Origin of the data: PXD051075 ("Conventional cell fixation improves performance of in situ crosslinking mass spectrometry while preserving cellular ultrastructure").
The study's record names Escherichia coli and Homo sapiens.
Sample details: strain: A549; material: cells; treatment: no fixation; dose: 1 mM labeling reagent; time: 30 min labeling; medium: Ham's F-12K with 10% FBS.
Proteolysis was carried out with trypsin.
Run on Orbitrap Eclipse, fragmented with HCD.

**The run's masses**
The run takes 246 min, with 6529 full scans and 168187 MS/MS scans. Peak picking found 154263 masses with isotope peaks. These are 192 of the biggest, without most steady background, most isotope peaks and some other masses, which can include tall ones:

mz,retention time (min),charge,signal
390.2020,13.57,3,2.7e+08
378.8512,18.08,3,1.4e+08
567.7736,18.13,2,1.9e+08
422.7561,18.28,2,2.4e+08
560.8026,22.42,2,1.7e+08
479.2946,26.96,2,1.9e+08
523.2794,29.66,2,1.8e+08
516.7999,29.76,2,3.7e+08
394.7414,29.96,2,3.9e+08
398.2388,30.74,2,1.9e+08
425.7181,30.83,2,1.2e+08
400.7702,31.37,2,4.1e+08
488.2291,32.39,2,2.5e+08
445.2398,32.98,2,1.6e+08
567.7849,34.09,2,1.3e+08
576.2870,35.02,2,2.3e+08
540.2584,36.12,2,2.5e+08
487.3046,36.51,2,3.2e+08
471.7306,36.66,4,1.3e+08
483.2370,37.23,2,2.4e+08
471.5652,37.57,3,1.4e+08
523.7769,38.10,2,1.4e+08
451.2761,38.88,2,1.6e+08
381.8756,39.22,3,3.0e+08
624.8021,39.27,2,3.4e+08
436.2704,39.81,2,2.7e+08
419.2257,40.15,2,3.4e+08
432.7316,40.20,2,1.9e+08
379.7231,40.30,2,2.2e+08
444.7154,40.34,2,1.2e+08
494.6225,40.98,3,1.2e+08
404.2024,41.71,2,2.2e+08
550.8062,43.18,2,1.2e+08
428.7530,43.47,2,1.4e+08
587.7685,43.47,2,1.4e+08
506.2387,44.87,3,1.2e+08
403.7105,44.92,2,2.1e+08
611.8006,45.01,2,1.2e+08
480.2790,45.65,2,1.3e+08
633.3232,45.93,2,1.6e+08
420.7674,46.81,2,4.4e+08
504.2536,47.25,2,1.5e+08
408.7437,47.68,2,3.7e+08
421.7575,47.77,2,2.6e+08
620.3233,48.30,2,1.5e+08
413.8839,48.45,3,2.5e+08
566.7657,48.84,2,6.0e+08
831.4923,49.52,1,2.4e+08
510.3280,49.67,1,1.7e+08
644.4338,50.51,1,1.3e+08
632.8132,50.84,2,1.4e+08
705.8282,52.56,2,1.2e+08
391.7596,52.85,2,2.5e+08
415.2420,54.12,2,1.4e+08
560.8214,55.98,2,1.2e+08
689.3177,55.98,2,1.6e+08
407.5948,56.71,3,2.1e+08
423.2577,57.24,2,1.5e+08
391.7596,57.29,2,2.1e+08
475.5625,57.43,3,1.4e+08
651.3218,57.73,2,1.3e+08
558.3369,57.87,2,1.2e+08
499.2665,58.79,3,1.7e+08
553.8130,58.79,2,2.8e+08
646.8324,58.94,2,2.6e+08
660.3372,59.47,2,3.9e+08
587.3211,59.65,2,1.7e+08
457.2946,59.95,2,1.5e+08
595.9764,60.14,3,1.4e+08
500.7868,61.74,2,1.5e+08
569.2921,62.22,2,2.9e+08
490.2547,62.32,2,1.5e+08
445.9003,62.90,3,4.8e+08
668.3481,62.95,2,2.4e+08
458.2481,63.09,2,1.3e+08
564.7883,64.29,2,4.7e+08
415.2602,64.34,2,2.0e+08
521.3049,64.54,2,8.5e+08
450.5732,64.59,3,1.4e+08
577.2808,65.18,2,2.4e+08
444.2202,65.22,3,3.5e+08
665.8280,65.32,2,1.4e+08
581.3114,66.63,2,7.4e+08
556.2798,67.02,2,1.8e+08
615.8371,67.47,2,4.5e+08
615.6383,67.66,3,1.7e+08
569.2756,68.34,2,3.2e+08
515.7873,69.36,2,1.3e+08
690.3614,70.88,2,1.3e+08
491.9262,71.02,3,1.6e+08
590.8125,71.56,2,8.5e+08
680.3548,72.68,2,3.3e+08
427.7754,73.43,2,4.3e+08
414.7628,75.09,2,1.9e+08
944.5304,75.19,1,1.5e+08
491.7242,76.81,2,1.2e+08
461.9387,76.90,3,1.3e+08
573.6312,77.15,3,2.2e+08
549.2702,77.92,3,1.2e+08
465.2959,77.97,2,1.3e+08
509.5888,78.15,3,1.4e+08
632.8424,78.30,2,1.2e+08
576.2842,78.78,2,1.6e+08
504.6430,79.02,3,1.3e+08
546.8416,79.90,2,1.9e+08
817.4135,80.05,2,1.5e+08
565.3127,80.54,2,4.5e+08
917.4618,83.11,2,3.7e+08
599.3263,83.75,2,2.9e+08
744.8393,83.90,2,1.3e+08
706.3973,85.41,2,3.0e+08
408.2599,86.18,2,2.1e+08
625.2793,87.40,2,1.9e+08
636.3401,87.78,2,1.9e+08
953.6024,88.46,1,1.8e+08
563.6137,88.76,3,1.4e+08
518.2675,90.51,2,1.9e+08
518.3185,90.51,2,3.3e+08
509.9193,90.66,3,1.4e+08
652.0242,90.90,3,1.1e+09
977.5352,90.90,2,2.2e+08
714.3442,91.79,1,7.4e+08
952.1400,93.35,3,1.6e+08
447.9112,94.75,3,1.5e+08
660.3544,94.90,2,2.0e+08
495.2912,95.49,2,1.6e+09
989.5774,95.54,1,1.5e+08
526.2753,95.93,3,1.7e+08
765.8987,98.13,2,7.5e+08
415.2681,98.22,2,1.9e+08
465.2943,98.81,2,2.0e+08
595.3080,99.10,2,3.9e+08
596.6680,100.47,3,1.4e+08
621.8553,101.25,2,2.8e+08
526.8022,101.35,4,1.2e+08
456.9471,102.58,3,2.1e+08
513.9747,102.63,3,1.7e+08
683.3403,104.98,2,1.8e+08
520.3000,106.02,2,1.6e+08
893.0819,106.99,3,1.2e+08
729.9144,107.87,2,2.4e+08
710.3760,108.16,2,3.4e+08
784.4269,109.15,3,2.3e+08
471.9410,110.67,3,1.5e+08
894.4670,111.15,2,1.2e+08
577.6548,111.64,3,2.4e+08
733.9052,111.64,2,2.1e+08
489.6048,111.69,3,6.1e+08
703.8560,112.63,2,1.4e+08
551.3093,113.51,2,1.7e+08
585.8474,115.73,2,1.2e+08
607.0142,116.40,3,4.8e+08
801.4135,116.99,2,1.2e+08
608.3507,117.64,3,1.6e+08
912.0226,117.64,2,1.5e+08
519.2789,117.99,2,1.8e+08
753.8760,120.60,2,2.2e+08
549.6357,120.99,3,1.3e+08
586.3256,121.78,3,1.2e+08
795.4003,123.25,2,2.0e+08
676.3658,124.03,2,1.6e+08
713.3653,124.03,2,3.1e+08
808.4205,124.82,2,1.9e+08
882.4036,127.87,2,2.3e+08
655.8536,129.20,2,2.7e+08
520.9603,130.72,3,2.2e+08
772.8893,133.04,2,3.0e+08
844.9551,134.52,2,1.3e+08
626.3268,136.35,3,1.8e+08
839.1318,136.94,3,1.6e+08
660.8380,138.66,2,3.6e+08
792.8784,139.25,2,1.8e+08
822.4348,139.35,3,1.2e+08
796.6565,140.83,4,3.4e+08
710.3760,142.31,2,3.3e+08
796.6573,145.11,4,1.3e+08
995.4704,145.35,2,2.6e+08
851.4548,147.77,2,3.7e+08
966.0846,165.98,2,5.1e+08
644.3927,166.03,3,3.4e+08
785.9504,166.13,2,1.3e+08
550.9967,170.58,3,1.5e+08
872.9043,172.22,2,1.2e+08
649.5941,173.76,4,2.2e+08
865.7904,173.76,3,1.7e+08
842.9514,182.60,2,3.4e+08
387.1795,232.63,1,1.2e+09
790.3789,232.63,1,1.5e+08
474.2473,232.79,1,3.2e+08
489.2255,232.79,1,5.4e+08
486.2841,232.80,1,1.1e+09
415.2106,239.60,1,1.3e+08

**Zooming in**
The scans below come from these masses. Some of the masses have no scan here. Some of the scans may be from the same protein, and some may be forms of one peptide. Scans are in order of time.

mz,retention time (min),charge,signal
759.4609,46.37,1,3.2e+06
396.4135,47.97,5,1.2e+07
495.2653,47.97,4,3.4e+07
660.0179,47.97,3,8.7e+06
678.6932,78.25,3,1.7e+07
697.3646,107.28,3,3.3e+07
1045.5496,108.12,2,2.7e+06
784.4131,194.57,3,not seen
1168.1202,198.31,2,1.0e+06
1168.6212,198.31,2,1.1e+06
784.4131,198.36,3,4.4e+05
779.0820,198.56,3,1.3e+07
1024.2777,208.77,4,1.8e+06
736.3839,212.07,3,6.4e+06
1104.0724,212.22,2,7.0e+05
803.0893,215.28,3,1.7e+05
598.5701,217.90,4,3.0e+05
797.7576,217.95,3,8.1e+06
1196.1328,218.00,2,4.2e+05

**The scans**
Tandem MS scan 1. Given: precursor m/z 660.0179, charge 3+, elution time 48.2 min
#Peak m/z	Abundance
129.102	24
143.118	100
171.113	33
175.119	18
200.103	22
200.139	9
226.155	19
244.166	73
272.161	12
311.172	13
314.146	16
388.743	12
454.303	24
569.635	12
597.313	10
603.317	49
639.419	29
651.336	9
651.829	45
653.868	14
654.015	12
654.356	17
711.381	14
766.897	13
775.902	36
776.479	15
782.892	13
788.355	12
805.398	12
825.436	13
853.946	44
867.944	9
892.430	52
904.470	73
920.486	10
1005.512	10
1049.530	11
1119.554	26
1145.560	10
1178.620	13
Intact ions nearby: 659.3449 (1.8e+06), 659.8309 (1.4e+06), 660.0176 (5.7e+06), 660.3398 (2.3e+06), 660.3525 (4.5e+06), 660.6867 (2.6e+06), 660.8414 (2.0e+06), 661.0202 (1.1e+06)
Peptide call: GITGVEDKESWHGKPLPK - 99%
Matched peaks: 244.166 -> y2, 454.303 -> y4, 639.419 -> y6, 776.479 -> y7, 388.743 -> y7 2+, 653.868 -> y11 2+, 711.381 -> y12 2+, 775.902 -> y13 2+, 825.436 -> y14 2+, 853.946 -> y15 2+, 569.635 -> y15 3+, 904.470 -> y16 2+, 603.317 -> y16 3+, 171.113 -> b2, 272.161 -> b3, 867.944 -> b16 2+, 129.102 -> y1-H2O, 226.155 -> y2-H2O, 766.897 -> y13-H2O 2+, 311.172 -> b4-H2O, 143.118 -> a2, 654.015 -> precursor-H2O 3+
Another precursor seems to contribute: NRETASELLMR, 2+, precursor 660.34. Ions: 175.119 -> y1, 788.355 -> b7, 920.486 -> y8, 1049.530 -> y9, 1145.560 -> b10

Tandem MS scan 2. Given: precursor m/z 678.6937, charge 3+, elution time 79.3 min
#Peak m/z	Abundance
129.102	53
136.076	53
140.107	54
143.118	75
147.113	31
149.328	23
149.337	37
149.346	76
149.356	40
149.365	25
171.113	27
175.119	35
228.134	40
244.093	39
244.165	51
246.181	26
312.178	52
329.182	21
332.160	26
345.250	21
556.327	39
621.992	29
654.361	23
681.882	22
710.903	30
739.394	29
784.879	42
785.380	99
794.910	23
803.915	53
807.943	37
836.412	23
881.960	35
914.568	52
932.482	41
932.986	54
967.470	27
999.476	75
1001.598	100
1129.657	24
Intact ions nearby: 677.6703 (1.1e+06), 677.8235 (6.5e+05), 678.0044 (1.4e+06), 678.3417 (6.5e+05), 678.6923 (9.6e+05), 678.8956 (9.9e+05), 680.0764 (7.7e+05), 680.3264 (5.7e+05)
Peptide call: GITGVEDK[+56.0262]ESWHGKPLPK - 25%; GITGVEDKESWHGK[+56.0262]PLPK - 10%
Matched peaks under the best match: 147.113 -> y1, 244.165 -> y2, 681.882 -> y11 2+, 739.394 -> y12 2+, 803.915 -> y13 2+, 881.960 -> y15 2+, 932.482 -> y16 2+, 621.992 -> y16 3+, 171.113 -> b2, 329.182 -> b4, 129.102 -> y1-H2O, 794.910 -> y13-H2O 2+, 967.470 -> b9-H2O, 143.118 -> a2, 932.986 -> y16 2+ iso1

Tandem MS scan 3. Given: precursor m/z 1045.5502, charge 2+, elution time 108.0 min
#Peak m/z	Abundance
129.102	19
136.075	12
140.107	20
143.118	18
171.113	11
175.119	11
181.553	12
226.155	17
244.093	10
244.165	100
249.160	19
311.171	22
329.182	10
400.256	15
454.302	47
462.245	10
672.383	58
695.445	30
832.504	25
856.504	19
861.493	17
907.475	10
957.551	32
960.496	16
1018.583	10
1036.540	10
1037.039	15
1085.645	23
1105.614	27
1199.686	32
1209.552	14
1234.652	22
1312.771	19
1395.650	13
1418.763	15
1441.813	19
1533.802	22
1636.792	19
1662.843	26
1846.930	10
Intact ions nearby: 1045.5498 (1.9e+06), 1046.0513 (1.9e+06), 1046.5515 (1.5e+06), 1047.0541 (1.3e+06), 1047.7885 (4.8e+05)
Against scan 1, this peptide measures about 112.05 Da heavier. Shared peaks include scan 1's b2, y2 and y4. Shifted by that mass, divided by the ion's charge: scan 1's y16 2+ to 960.496.
Peptide call: GITGVEDK[+56.0262]ESWHGK[+56.0262]PLPK - 90%
Matched peaks: 244.165 -> y2, 454.302 -> y4, 695.445 -> y6, 832.504 -> y7, 1018.583 -> y8, 1105.614 -> y9, 1234.652 -> y10, 1533.802 -> y12, 1662.843 -> y13, 960.496 -> y16 2+, 171.113 -> b2, 329.182 -> b4, 1395.650 -> b12, 1636.792 -> b14, 1846.930 -> b16, 129.102 -> y1-H2O, 226.155 -> y2-H2O, 311.171 -> b4-H2O, 143.118 -> a2, 1036.540 -> precursor-H2O 2+, 1037.039 -> precursor-NH3 2+

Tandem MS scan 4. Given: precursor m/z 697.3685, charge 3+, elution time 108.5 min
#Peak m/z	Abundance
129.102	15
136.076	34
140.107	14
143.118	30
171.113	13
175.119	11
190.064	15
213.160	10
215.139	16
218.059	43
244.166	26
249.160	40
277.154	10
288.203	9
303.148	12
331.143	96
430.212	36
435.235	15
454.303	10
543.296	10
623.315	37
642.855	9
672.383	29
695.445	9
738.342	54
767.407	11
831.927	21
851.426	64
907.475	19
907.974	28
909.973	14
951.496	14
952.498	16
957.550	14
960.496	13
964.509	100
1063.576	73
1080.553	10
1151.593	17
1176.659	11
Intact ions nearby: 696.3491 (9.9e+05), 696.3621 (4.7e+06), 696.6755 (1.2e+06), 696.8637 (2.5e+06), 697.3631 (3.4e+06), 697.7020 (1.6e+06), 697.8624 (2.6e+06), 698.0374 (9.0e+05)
Peptide call: GITGVEDK[+56.0262]ESWHGK[+56.0262]PLPK - 40%
Matched peaks: 244.166 -> y2, 454.303 -> y4, 695.445 -> y6, 767.407 -> y12 2+, 831.927 -> y13 2+, 909.973 -> y15 2+, 960.496 -> y16 2+, 171.113 -> b2, 129.102 -> y1-H2O, 951.496 -> y16-H2O 2+, 143.118 -> a2

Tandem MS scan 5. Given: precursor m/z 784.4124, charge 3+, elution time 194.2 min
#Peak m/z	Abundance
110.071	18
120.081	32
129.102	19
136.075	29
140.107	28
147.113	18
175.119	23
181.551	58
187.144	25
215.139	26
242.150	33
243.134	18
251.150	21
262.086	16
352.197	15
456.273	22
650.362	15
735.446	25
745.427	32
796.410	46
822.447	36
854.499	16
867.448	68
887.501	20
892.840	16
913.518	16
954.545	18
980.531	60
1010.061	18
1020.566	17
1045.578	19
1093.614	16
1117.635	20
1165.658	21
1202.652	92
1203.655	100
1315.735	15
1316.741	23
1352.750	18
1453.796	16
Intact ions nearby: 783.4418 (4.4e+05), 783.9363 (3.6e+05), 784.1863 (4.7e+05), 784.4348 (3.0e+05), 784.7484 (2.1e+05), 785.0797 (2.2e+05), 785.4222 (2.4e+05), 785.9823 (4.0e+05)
Peptide call: NM[+15.9949]AEQIIQEIYSQIQSK[+56.0262]KK - 25%; NM[+15.9949]AEQIIQEIYSQIQSKK[+56.0262]K - 10%
Matched peaks under the best match: 147.113 -> y1, 1165.658 -> y9, 1010.061 -> y16 2+, 1045.578 -> y17 2+, 262.086 -> b2, 129.102 -> y1-H2O, 136.075 -> imm. Y

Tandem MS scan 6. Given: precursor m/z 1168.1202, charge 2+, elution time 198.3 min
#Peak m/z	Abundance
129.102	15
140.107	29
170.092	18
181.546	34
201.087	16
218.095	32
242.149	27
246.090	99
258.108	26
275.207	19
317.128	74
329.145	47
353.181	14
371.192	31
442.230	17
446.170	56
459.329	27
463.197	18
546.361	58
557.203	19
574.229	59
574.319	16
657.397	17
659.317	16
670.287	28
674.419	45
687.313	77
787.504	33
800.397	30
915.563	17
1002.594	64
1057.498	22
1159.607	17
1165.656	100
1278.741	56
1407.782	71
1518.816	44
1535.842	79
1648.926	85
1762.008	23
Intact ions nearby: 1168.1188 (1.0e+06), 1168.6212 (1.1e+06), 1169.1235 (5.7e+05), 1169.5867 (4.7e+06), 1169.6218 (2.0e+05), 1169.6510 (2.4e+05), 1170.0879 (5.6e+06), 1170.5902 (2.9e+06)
Peptide call: NMAEQIIQEIYSQIQSK[+56.0262]KK - 85%
Matched peaks: 275.207 -> y2, 459.329 -> y3, 546.361 -> y4, 674.419 -> y5, 787.504 -> y6, 915.563 -> y7, 1002.594 -> y8, 1165.656 -> y9, 1278.741 -> y10, 1407.782 -> y11, 1535.842 -> y12, 1648.926 -> y13, 1762.008 -> y14, 246.090 -> b2, 317.128 -> b3, 446.170 -> b4, 574.229 -> b5, 687.313 -> b6, 800.397 -> b7, 1057.498 -> b9, 129.102 -> y1-H2O, 657.397 -> y5-NH3, 1518.816 -> y12-NH3, 557.203 -> b5-NH3, 670.287 -> b6-NH3, 218.095 -> a2, 659.317 -> a6, 1159.607 -> precursor-NH3 2+, 201.087 -> int(AE), 242.149 -> int(QI), 258.108 -> int(EQ), 329.145 -> int(AEQ), 353.181 -> int(EQI-H2O), 371.192 -> int(EQI), 442.230 -> int(AEQI)

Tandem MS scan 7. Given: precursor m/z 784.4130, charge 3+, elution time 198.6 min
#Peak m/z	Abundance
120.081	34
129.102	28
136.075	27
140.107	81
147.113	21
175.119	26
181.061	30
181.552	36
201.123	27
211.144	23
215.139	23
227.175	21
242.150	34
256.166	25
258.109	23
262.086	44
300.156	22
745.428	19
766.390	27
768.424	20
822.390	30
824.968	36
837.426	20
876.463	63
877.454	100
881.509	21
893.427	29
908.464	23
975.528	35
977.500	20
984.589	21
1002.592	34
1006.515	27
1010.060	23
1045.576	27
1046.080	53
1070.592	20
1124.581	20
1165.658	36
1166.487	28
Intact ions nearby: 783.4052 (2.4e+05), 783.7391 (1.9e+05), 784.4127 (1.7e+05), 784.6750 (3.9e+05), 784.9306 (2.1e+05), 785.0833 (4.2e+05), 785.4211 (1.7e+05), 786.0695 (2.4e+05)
Peptide call: NM[+15.9949]AEQIIQEIYSQIQSK[+56.0262]KK - 25%; NM[+15.9949]AEQIIQEIYSQIQSKK[+56.0262]K - 10%
Matched peaks under the best match: 147.113 -> y1, 1002.592 -> y8, 1165.658 -> y9, 768.424 -> y12 2+, 824.968 -> y13 2+, 881.509 -> y14 2+, 1010.060 -> y16 2+, 1045.576 -> y17 2+, 262.086 -> b2, 129.102 -> y1-H2O, 984.589 -> y8-H2O, 136.075 -> imm. Y, 1046.080 -> y17 2+ iso1

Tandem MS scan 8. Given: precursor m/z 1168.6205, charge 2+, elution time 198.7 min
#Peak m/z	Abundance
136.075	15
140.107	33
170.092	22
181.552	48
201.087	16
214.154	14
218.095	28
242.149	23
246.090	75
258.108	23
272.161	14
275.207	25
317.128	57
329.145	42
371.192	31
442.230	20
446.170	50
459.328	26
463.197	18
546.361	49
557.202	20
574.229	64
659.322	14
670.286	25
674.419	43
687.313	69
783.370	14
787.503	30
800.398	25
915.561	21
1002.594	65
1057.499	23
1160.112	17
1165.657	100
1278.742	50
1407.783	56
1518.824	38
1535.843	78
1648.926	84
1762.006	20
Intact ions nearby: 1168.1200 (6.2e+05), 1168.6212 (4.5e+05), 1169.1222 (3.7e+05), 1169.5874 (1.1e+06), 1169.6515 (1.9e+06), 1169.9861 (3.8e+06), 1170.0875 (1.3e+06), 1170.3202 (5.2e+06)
Peptide call: NMAEQIIQEIYSQIQSK[+56.0262]KK with an M+1 precursor - 85%
Matched peaks: 275.207 -> y2, 459.328 -> y3, 546.361 -> y4, 674.419 -> y5, 787.503 -> y6, 915.561 -> y7, 1002.594 -> y8, 1165.657 -> y9, 1278.742 -> y10, 1407.783 -> y11, 1535.843 -> y12, 1648.926 -> y13, 1762.006 -> y14, 246.090 -> b2, 317.128 -> b3, 446.170 -> b4, 574.229 -> b5, 687.313 -> b6, 800.398 -> b7, 1057.499 -> b9, 1518.824 -> y12-NH3, 557.202 -> b5-NH3, 670.286 -> b6-NH3, 783.370 -> b7-NH3, 218.095 -> a2, 659.322 -> a6, 201.087 -> int(AE), 214.154 -> int(QI-CO), 242.149 -> int(QI), 258.108 -> int(EQ), 272.161 -> int(SK[+56.0262]), 329.145 -> int(AEQ), 371.192 -> int(EQI), 442.230 -> int(AEQI), 136.075 -> imm. Y

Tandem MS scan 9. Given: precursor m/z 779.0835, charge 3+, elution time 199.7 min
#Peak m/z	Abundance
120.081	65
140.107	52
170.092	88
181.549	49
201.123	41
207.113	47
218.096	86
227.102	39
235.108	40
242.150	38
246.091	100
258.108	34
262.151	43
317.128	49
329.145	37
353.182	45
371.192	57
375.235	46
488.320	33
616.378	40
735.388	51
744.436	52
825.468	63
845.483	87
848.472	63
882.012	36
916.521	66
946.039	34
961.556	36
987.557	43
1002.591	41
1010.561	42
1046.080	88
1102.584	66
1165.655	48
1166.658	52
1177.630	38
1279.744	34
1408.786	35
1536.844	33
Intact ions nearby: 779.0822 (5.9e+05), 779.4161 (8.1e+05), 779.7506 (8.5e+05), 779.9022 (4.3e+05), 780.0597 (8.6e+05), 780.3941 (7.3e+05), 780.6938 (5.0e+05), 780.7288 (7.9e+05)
Peptide call: NMAEQIIQEIYSQIQSK[+56.0262]KK - 20%; NMAEQIIQEIYSQIQSKK[+56.0262]K - 15%
Matched peaks under the best match: 1002.591 -> y8, 1165.655 -> y9, 246.091 -> b2, 317.128 -> b3, 1102.584 -> y18-NH3 2+, 218.096 -> a2, 1166.658 -> y9 iso1

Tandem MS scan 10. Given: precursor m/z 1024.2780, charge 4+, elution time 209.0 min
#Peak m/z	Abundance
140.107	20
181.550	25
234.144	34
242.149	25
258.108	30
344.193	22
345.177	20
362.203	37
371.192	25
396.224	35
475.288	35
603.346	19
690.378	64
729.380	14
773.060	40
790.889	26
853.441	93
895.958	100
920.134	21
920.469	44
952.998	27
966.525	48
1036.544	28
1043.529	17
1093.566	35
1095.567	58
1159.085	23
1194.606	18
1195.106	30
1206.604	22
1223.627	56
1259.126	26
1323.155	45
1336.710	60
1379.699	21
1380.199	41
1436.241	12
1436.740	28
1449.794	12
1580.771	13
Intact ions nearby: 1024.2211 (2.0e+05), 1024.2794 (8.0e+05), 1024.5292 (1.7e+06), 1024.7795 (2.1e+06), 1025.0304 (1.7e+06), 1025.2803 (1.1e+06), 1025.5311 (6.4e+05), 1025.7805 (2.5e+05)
Peptide call: GITGVEDKESWHGK[+56.0262]PLPK[+56.0262]NMAEQIIQEIYSQIQSK - 60%; GITGVEDK[+56.0262]ESWHGKPLPK[+56.0262]NMAEQIIQEIYSQIQSK - 25%
Matched peaks under the best match: 234.144 -> y2, 362.203 -> y3, 475.288 -> y4, 603.346 -> y5, 690.378 -> y6, 853.441 -> y7, 966.525 -> y8, 1095.567 -> y9, 1223.627 -> y10, 1336.710 -> y11, 1449.794 -> y12, 1580.771 -> b14, 790.889 -> b14 2+, 895.958 -> b16 2+, 1036.544 -> b18 2+, 1093.566 -> b19 2+, 729.380 -> b19 3+, 1159.085 -> b20 2+, 773.060 -> b20 3+, 1194.606 -> b21 2+, 1259.126 -> b22 2+, 1323.155 -> b23 2+, 1379.699 -> b24 2+, 920.134 -> b24 3+, 1436.241 -> b25 2+, 1043.529 -> b27 3+, 344.193 -> y3-H2O, 345.177 -> y3-NH3, 1206.604 -> y10-NH3, 242.149 -> int(GK[+56.0262]), 258.108 -> int(EQ), 371.192 -> int(EQI), 396.224 -> int(PK[+56.0262]N), 920.469 -> b24 3+ iso1, 1195.106 -> b21 2+ iso1, 1380.199 -> b24 2+ iso1, 1436.740 -> b25 2+ iso1

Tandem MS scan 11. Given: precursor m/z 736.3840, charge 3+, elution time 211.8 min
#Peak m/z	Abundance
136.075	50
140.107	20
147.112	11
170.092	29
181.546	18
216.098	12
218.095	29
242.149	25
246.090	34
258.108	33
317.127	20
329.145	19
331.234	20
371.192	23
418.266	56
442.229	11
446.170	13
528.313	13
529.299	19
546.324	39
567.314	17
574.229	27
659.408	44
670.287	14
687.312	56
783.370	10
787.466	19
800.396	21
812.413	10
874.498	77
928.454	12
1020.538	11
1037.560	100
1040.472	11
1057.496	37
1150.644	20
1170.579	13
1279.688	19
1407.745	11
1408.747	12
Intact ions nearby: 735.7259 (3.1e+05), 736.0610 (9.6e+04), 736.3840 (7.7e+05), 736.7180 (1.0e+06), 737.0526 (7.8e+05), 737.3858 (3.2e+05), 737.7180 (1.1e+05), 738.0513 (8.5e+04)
Compared with scan 6, this peptide measures about 128.10 Da lighter. The peaks in common include that scan's b2, b3, b4, b5, b6, b7 and b9. Moved by the same mass: scan 6's y2 to 147.112 (y1 here), y3 to 331.234 (y2 here), y4 to 418.266 (y3 here), y5 to 546.324 (y4 here), y6 to 659.408 (y5 here).
Peptide call: NMAEQIIQEIYSQIQSK[+56.0262]K - 90%
Matched peaks: 147.112 -> y1, 331.234 -> y2, 418.266 -> y3, 546.324 -> y4, 659.408 -> y5, 787.466 -> y6, 874.498 -> y7, 1037.560 -> y8, 1150.644 -> y9, 1279.688 -> y10, 1407.745 -> y11, 246.090 -> b2, 317.127 -> b3, 446.170 -> b4, 574.229 -> b5, 687.312 -> b6, 800.396 -> b7, 928.454 -> b8, 1057.496 -> b9, 1170.579 -> b10, 528.313 -> y4-H2O, 529.299 -> y4-NH3, 1020.538 -> y8-NH3, 567.314 -> y9-NH3 2+, 670.287 -> b6-NH3, 783.370 -> b7-NH3, 1040.472 -> b9-NH3, 218.095 -> a2, 216.098 -> int(SQ), 242.149 -> int(QI), 258.108 -> int(EQ), 329.145 -> int(AEQ), 371.192 -> int(EQI), 442.229 -> int(AEQI), 136.075 -> imm. Y, 1408.747 -> y11 iso1

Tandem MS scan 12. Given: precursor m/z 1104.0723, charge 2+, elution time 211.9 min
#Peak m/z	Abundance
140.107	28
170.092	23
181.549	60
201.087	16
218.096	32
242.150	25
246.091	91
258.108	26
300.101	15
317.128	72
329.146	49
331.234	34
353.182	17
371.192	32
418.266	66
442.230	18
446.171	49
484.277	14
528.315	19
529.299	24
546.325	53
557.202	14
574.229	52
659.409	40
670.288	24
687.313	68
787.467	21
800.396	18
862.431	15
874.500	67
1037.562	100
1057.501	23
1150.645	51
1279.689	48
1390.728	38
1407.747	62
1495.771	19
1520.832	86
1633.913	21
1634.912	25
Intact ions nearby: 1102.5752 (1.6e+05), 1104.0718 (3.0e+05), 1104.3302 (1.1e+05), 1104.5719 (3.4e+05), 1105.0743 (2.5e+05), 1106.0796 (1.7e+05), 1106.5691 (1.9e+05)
The same neutral mass as scan 11, at another charge and at about the same time. Recurring here: scan 11's y4, y5, y6, y7, y8, y9, y10 and y11.
Peptide call: NMAEQIIQEIYSQIQSK[+56.0262]K - 90%
Matched peaks: 331.234 -> y2, 418.266 -> y3, 546.325 -> y4, 659.409 -> y5, 787.467 -> y6, 874.500 -> y7, 1037.562 -> y8, 1150.645 -> y9, 1279.689 -> y10, 1407.747 -> y11, 1520.832 -> y12, 1633.913 -> y13, 246.091 -> b2, 317.128 -> b3, 446.171 -> b4, 574.229 -> b5, 687.313 -> b6, 800.396 -> b7, 1057.501 -> b9, 528.315 -> y4-H2O, 529.299 -> y4-NH3, 1390.728 -> y11-NH3, 300.101 -> b3-NH3, 557.202 -> b5-NH3, 670.288 -> b6-NH3, 218.096 -> a2, 201.087 -> int(AE), 242.150 -> int(QI), 258.108 -> int(EQ), 329.146 -> int(AEQ), 353.182 -> int(EQI-H2O), 371.192 -> int(EQI), 442.230 -> int(AEQI), 484.277 -> int(EQII), 1634.912 -> y13 iso1

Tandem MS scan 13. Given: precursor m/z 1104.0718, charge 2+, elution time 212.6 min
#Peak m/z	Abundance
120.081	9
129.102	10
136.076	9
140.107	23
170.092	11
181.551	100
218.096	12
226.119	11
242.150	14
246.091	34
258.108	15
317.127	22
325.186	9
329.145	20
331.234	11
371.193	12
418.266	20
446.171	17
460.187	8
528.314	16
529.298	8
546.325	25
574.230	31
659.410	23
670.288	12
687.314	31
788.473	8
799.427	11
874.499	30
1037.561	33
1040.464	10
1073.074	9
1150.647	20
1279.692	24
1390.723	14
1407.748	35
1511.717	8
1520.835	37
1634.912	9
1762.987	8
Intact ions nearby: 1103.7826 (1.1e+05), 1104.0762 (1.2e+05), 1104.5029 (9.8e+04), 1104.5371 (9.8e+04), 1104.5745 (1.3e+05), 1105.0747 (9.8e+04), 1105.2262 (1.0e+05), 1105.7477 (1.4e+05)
The same precursor as scan 12. The peaks in common include that scan's y4, y5, y7, y8, y9, y10, y11 and y12.
Peptide call: NMAEQIIQEIYSQIQSK[+56.0262]K - 90%
Matched peaks: 331.234 -> y2, 418.266 -> y3, 546.325 -> y4, 659.410 -> y5, 874.499 -> y7, 1037.561 -> y8, 1150.647 -> y9, 1279.692 -> y10, 1407.748 -> y11, 1520.835 -> y12, 246.091 -> b2, 317.127 -> b3, 446.171 -> b4, 574.230 -> b5, 687.314 -> b6, 129.102 -> y1-H2O, 528.314 -> y4-H2O, 529.298 -> y4-NH3, 1390.723 -> y11-NH3, 670.288 -> b6-NH3, 1040.464 -> b9-NH3, 218.096 -> a2, 242.150 -> int(QI), 258.108 -> int(EQ), 329.145 -> int(AEQ), 371.193 -> int(EQI), 460.187 -> int(MAEQ), 136.076 -> imm. Y

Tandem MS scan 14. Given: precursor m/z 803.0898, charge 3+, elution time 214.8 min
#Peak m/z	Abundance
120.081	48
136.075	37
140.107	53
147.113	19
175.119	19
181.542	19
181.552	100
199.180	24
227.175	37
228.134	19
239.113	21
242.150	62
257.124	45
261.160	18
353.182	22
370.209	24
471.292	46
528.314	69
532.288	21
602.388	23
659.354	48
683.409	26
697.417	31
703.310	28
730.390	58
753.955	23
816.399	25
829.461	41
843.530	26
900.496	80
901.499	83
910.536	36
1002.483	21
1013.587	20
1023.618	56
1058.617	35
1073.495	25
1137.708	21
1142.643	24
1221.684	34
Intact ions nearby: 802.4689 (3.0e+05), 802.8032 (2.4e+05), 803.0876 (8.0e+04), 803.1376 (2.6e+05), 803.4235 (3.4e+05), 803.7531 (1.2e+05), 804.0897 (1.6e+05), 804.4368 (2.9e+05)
Peptide call: NM[+15.9949]AEQIIQEIYSQIQSK[+56.0262]K[+56.0262]K - 25%; NM[+15.9949]AEQIIQEIYSQIQSKK[+56.0262]K[+56.0262] - 10%; NM[+15.9949]AEQIIQEIYSQIQSK[+56.0262]KK[+56.0262] - 5%
Matched peaks under the best match: 147.113 -> y1, 602.388 -> y4, 843.530 -> y6, 1058.617 -> y8, 1221.684 -> y9, 703.310 -> b6, 816.399 -> b7, 1073.495 -> b9, 136.075 -> imm. Y

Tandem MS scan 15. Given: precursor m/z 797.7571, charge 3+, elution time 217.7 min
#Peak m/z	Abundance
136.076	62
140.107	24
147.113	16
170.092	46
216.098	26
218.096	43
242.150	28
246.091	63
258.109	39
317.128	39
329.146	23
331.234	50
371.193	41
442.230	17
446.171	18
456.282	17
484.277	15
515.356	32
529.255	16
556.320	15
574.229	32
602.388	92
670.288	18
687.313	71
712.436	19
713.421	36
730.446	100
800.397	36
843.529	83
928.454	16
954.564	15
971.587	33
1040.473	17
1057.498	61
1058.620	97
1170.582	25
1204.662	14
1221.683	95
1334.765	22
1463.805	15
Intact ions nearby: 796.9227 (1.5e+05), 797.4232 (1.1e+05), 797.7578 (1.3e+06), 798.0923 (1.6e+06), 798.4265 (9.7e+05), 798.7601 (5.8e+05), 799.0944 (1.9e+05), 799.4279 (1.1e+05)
Compared with scan 6, the neutral mass is about 56.02 Da heavier. The peaks in common include scan 6's b2, b3, b4, b5, b6, b7 and b9. Shifted by that mass: that scan's y2 to 331.234, y3 to 515.356, y4 to 602.388, y5 to 730.446, y6 to 843.529.
Peptide call: NMAEQIIQEIYSQIQSK[+56.0262]K[+56.0262]K - 90%
Matched peaks: 147.113 -> y1, 331.234 -> y2, 515.356 -> y3, 602.388 -> y4, 730.446 -> y5, 843.529 -> y6, 971.587 -> y7, 1058.620 -> y8, 1221.683 -> y9, 1334.765 -> y10, 1463.805 -> y11, 246.091 -> b2, 317.128 -> b3, 446.171 -> b4, 574.229 -> b5, 687.313 -> b6, 800.397 -> b7, 928.454 -> b8, 1057.498 -> b9, 1170.582 -> b10, 712.436 -> y5-H2O, 713.421 -> y5-NH3, 954.564 -> y7-NH3, 1204.662 -> y9-NH3, 670.288 -> b6-NH3, 1040.473 -> b9-NH3, 218.096 -> a2, 216.098 -> int(SQ), 242.150 -> int(QI), 258.109 -> int(EQ), 329.146 -> int(AEQ), 371.193 -> int(EQI), 442.230 -> int(AEQI), 456.282 -> int(SK[+56.0262]K[+56.0262]), 484.277 -> int(EQII), 136.076 -> imm. Y

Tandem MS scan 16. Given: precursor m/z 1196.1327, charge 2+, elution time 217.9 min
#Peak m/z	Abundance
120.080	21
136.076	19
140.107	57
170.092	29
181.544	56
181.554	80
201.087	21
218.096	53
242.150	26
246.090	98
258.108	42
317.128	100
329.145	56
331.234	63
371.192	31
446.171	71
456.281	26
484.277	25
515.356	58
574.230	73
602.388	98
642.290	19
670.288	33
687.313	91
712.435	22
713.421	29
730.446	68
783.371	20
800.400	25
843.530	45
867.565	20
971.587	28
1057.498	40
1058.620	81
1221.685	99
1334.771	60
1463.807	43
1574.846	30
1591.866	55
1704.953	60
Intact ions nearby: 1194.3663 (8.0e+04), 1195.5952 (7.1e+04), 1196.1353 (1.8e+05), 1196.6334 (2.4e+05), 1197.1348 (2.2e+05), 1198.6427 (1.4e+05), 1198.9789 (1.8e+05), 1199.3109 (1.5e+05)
The same neutral mass as scan 15, in a different charge state and at about the same time. Shared peaks include scan 15's y4, y5, y6, y7, y8, y9, y10 and y11.
Peptide call: NMAEQIIQEIYSQIQSK[+56.0262]K[+56.0262]K - 90%
Matched peaks: 331.234 -> y2, 515.356 -> y3, 602.388 -> y4, 730.446 -> y5, 843.530 -> y6, 971.587 -> y7, 1058.620 -> y8, 1221.685 -> y9, 1334.771 -> y10, 1463.807 -> y11, 1591.866 -> y12, 1704.953 -> y13, 246.090 -> b2, 317.128 -> b3, 446.171 -> b4, 574.230 -> b5, 687.313 -> b6, 800.400 -> b7, 1057.498 -> b9, 712.435 -> y5-H2O, 713.421 -> y5-NH3, 1574.846 -> y12-NH3, 670.288 -> b6-NH3, 783.371 -> b7-NH3, 218.096 -> a2, 201.087 -> int(AE), 242.150 -> int(QI), 258.108 -> int(EQ), 329.145 -> int(AEQ), 371.192 -> int(EQI), 456.281 -> int(SK[+56.0262]K[+56.0262]), 484.277 -> int(EQII), 136.076 -> imm. Y

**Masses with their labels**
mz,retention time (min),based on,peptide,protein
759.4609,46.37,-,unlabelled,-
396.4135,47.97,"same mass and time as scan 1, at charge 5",GITGVEDKESWHGKPLPK,TKT
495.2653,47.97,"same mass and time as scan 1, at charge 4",GITGVEDKESWHGKPLPK,TKT
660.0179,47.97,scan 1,GITGVEDKESWHGKPLPK,TKT
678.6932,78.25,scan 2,GITGVEDK[+56.0262]ESWHGKPLPK (only a guess),"TKT, if the peptide is right"
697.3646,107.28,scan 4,GITGVEDK[+56.0262]ESWHGK[+56.0262]PLPK (only a guess),"TKT, if the peptide is right"
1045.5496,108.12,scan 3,GITGVEDK[+56.0262]ESWHGK[+56.0262]PLPK,TKT
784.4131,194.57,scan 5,NM[+15.9949]AEQIIQEIYSQIQSK[+56.0262]KK (only a guess),"TKT, if the peptide is right"
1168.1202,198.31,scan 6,NMAEQIIQEIYSQIQSK[+56.0262]KK,TKT
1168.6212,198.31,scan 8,NMAEQIIQEIYSQIQSK[+56.0262]KK with an M+1 precursor,TKT
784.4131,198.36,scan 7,NM[+15.9949]AEQIIQEIYSQIQSK[+56.0262]KK (only a guess),"TKT, if the peptide is right"
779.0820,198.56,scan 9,NMAEQIIQEIYSQIQSK[+56.0262]KK (only a guess),"TKT, if the peptide is right"
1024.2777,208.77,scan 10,GITGVEDKESWHGK[+56.0262]PLPK[+56.0262]NMAEQIIQEIYSQIQSK (site uncertain),TKT
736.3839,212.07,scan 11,NMAEQIIQEIYSQIQSK[+56.0262]K,TKT
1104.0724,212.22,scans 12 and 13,NMAEQIIQEIYSQIQSK[+56.0262]K,TKT
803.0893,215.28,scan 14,NM[+15.9949]AEQIIQEIYSQIQSK[+56.0262]K[+56.0262]K (only a guess),"TKT, if the peptide is right"
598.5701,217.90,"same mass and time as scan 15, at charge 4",NMAEQIIQEIYSQIQSK[+56.0262]K[+56.0262]K,TKT
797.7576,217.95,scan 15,NMAEQIIQEIYSQIQSK[+56.0262]K[+56.0262]K,TKT
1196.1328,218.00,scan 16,NMAEQIIQEIYSQIQSK[+56.0262]K[+56.0262]K,TKT

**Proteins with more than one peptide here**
- Scans 1, 3, 6, 8, 10, 11, 12, 13, 15 and 16: 4 peptides of Transketolase (TKT, P29401). These scans cover residues 247-283 of its 623 residues. Scans 2, 4, 5, 7, 9 and 14 may belong here too.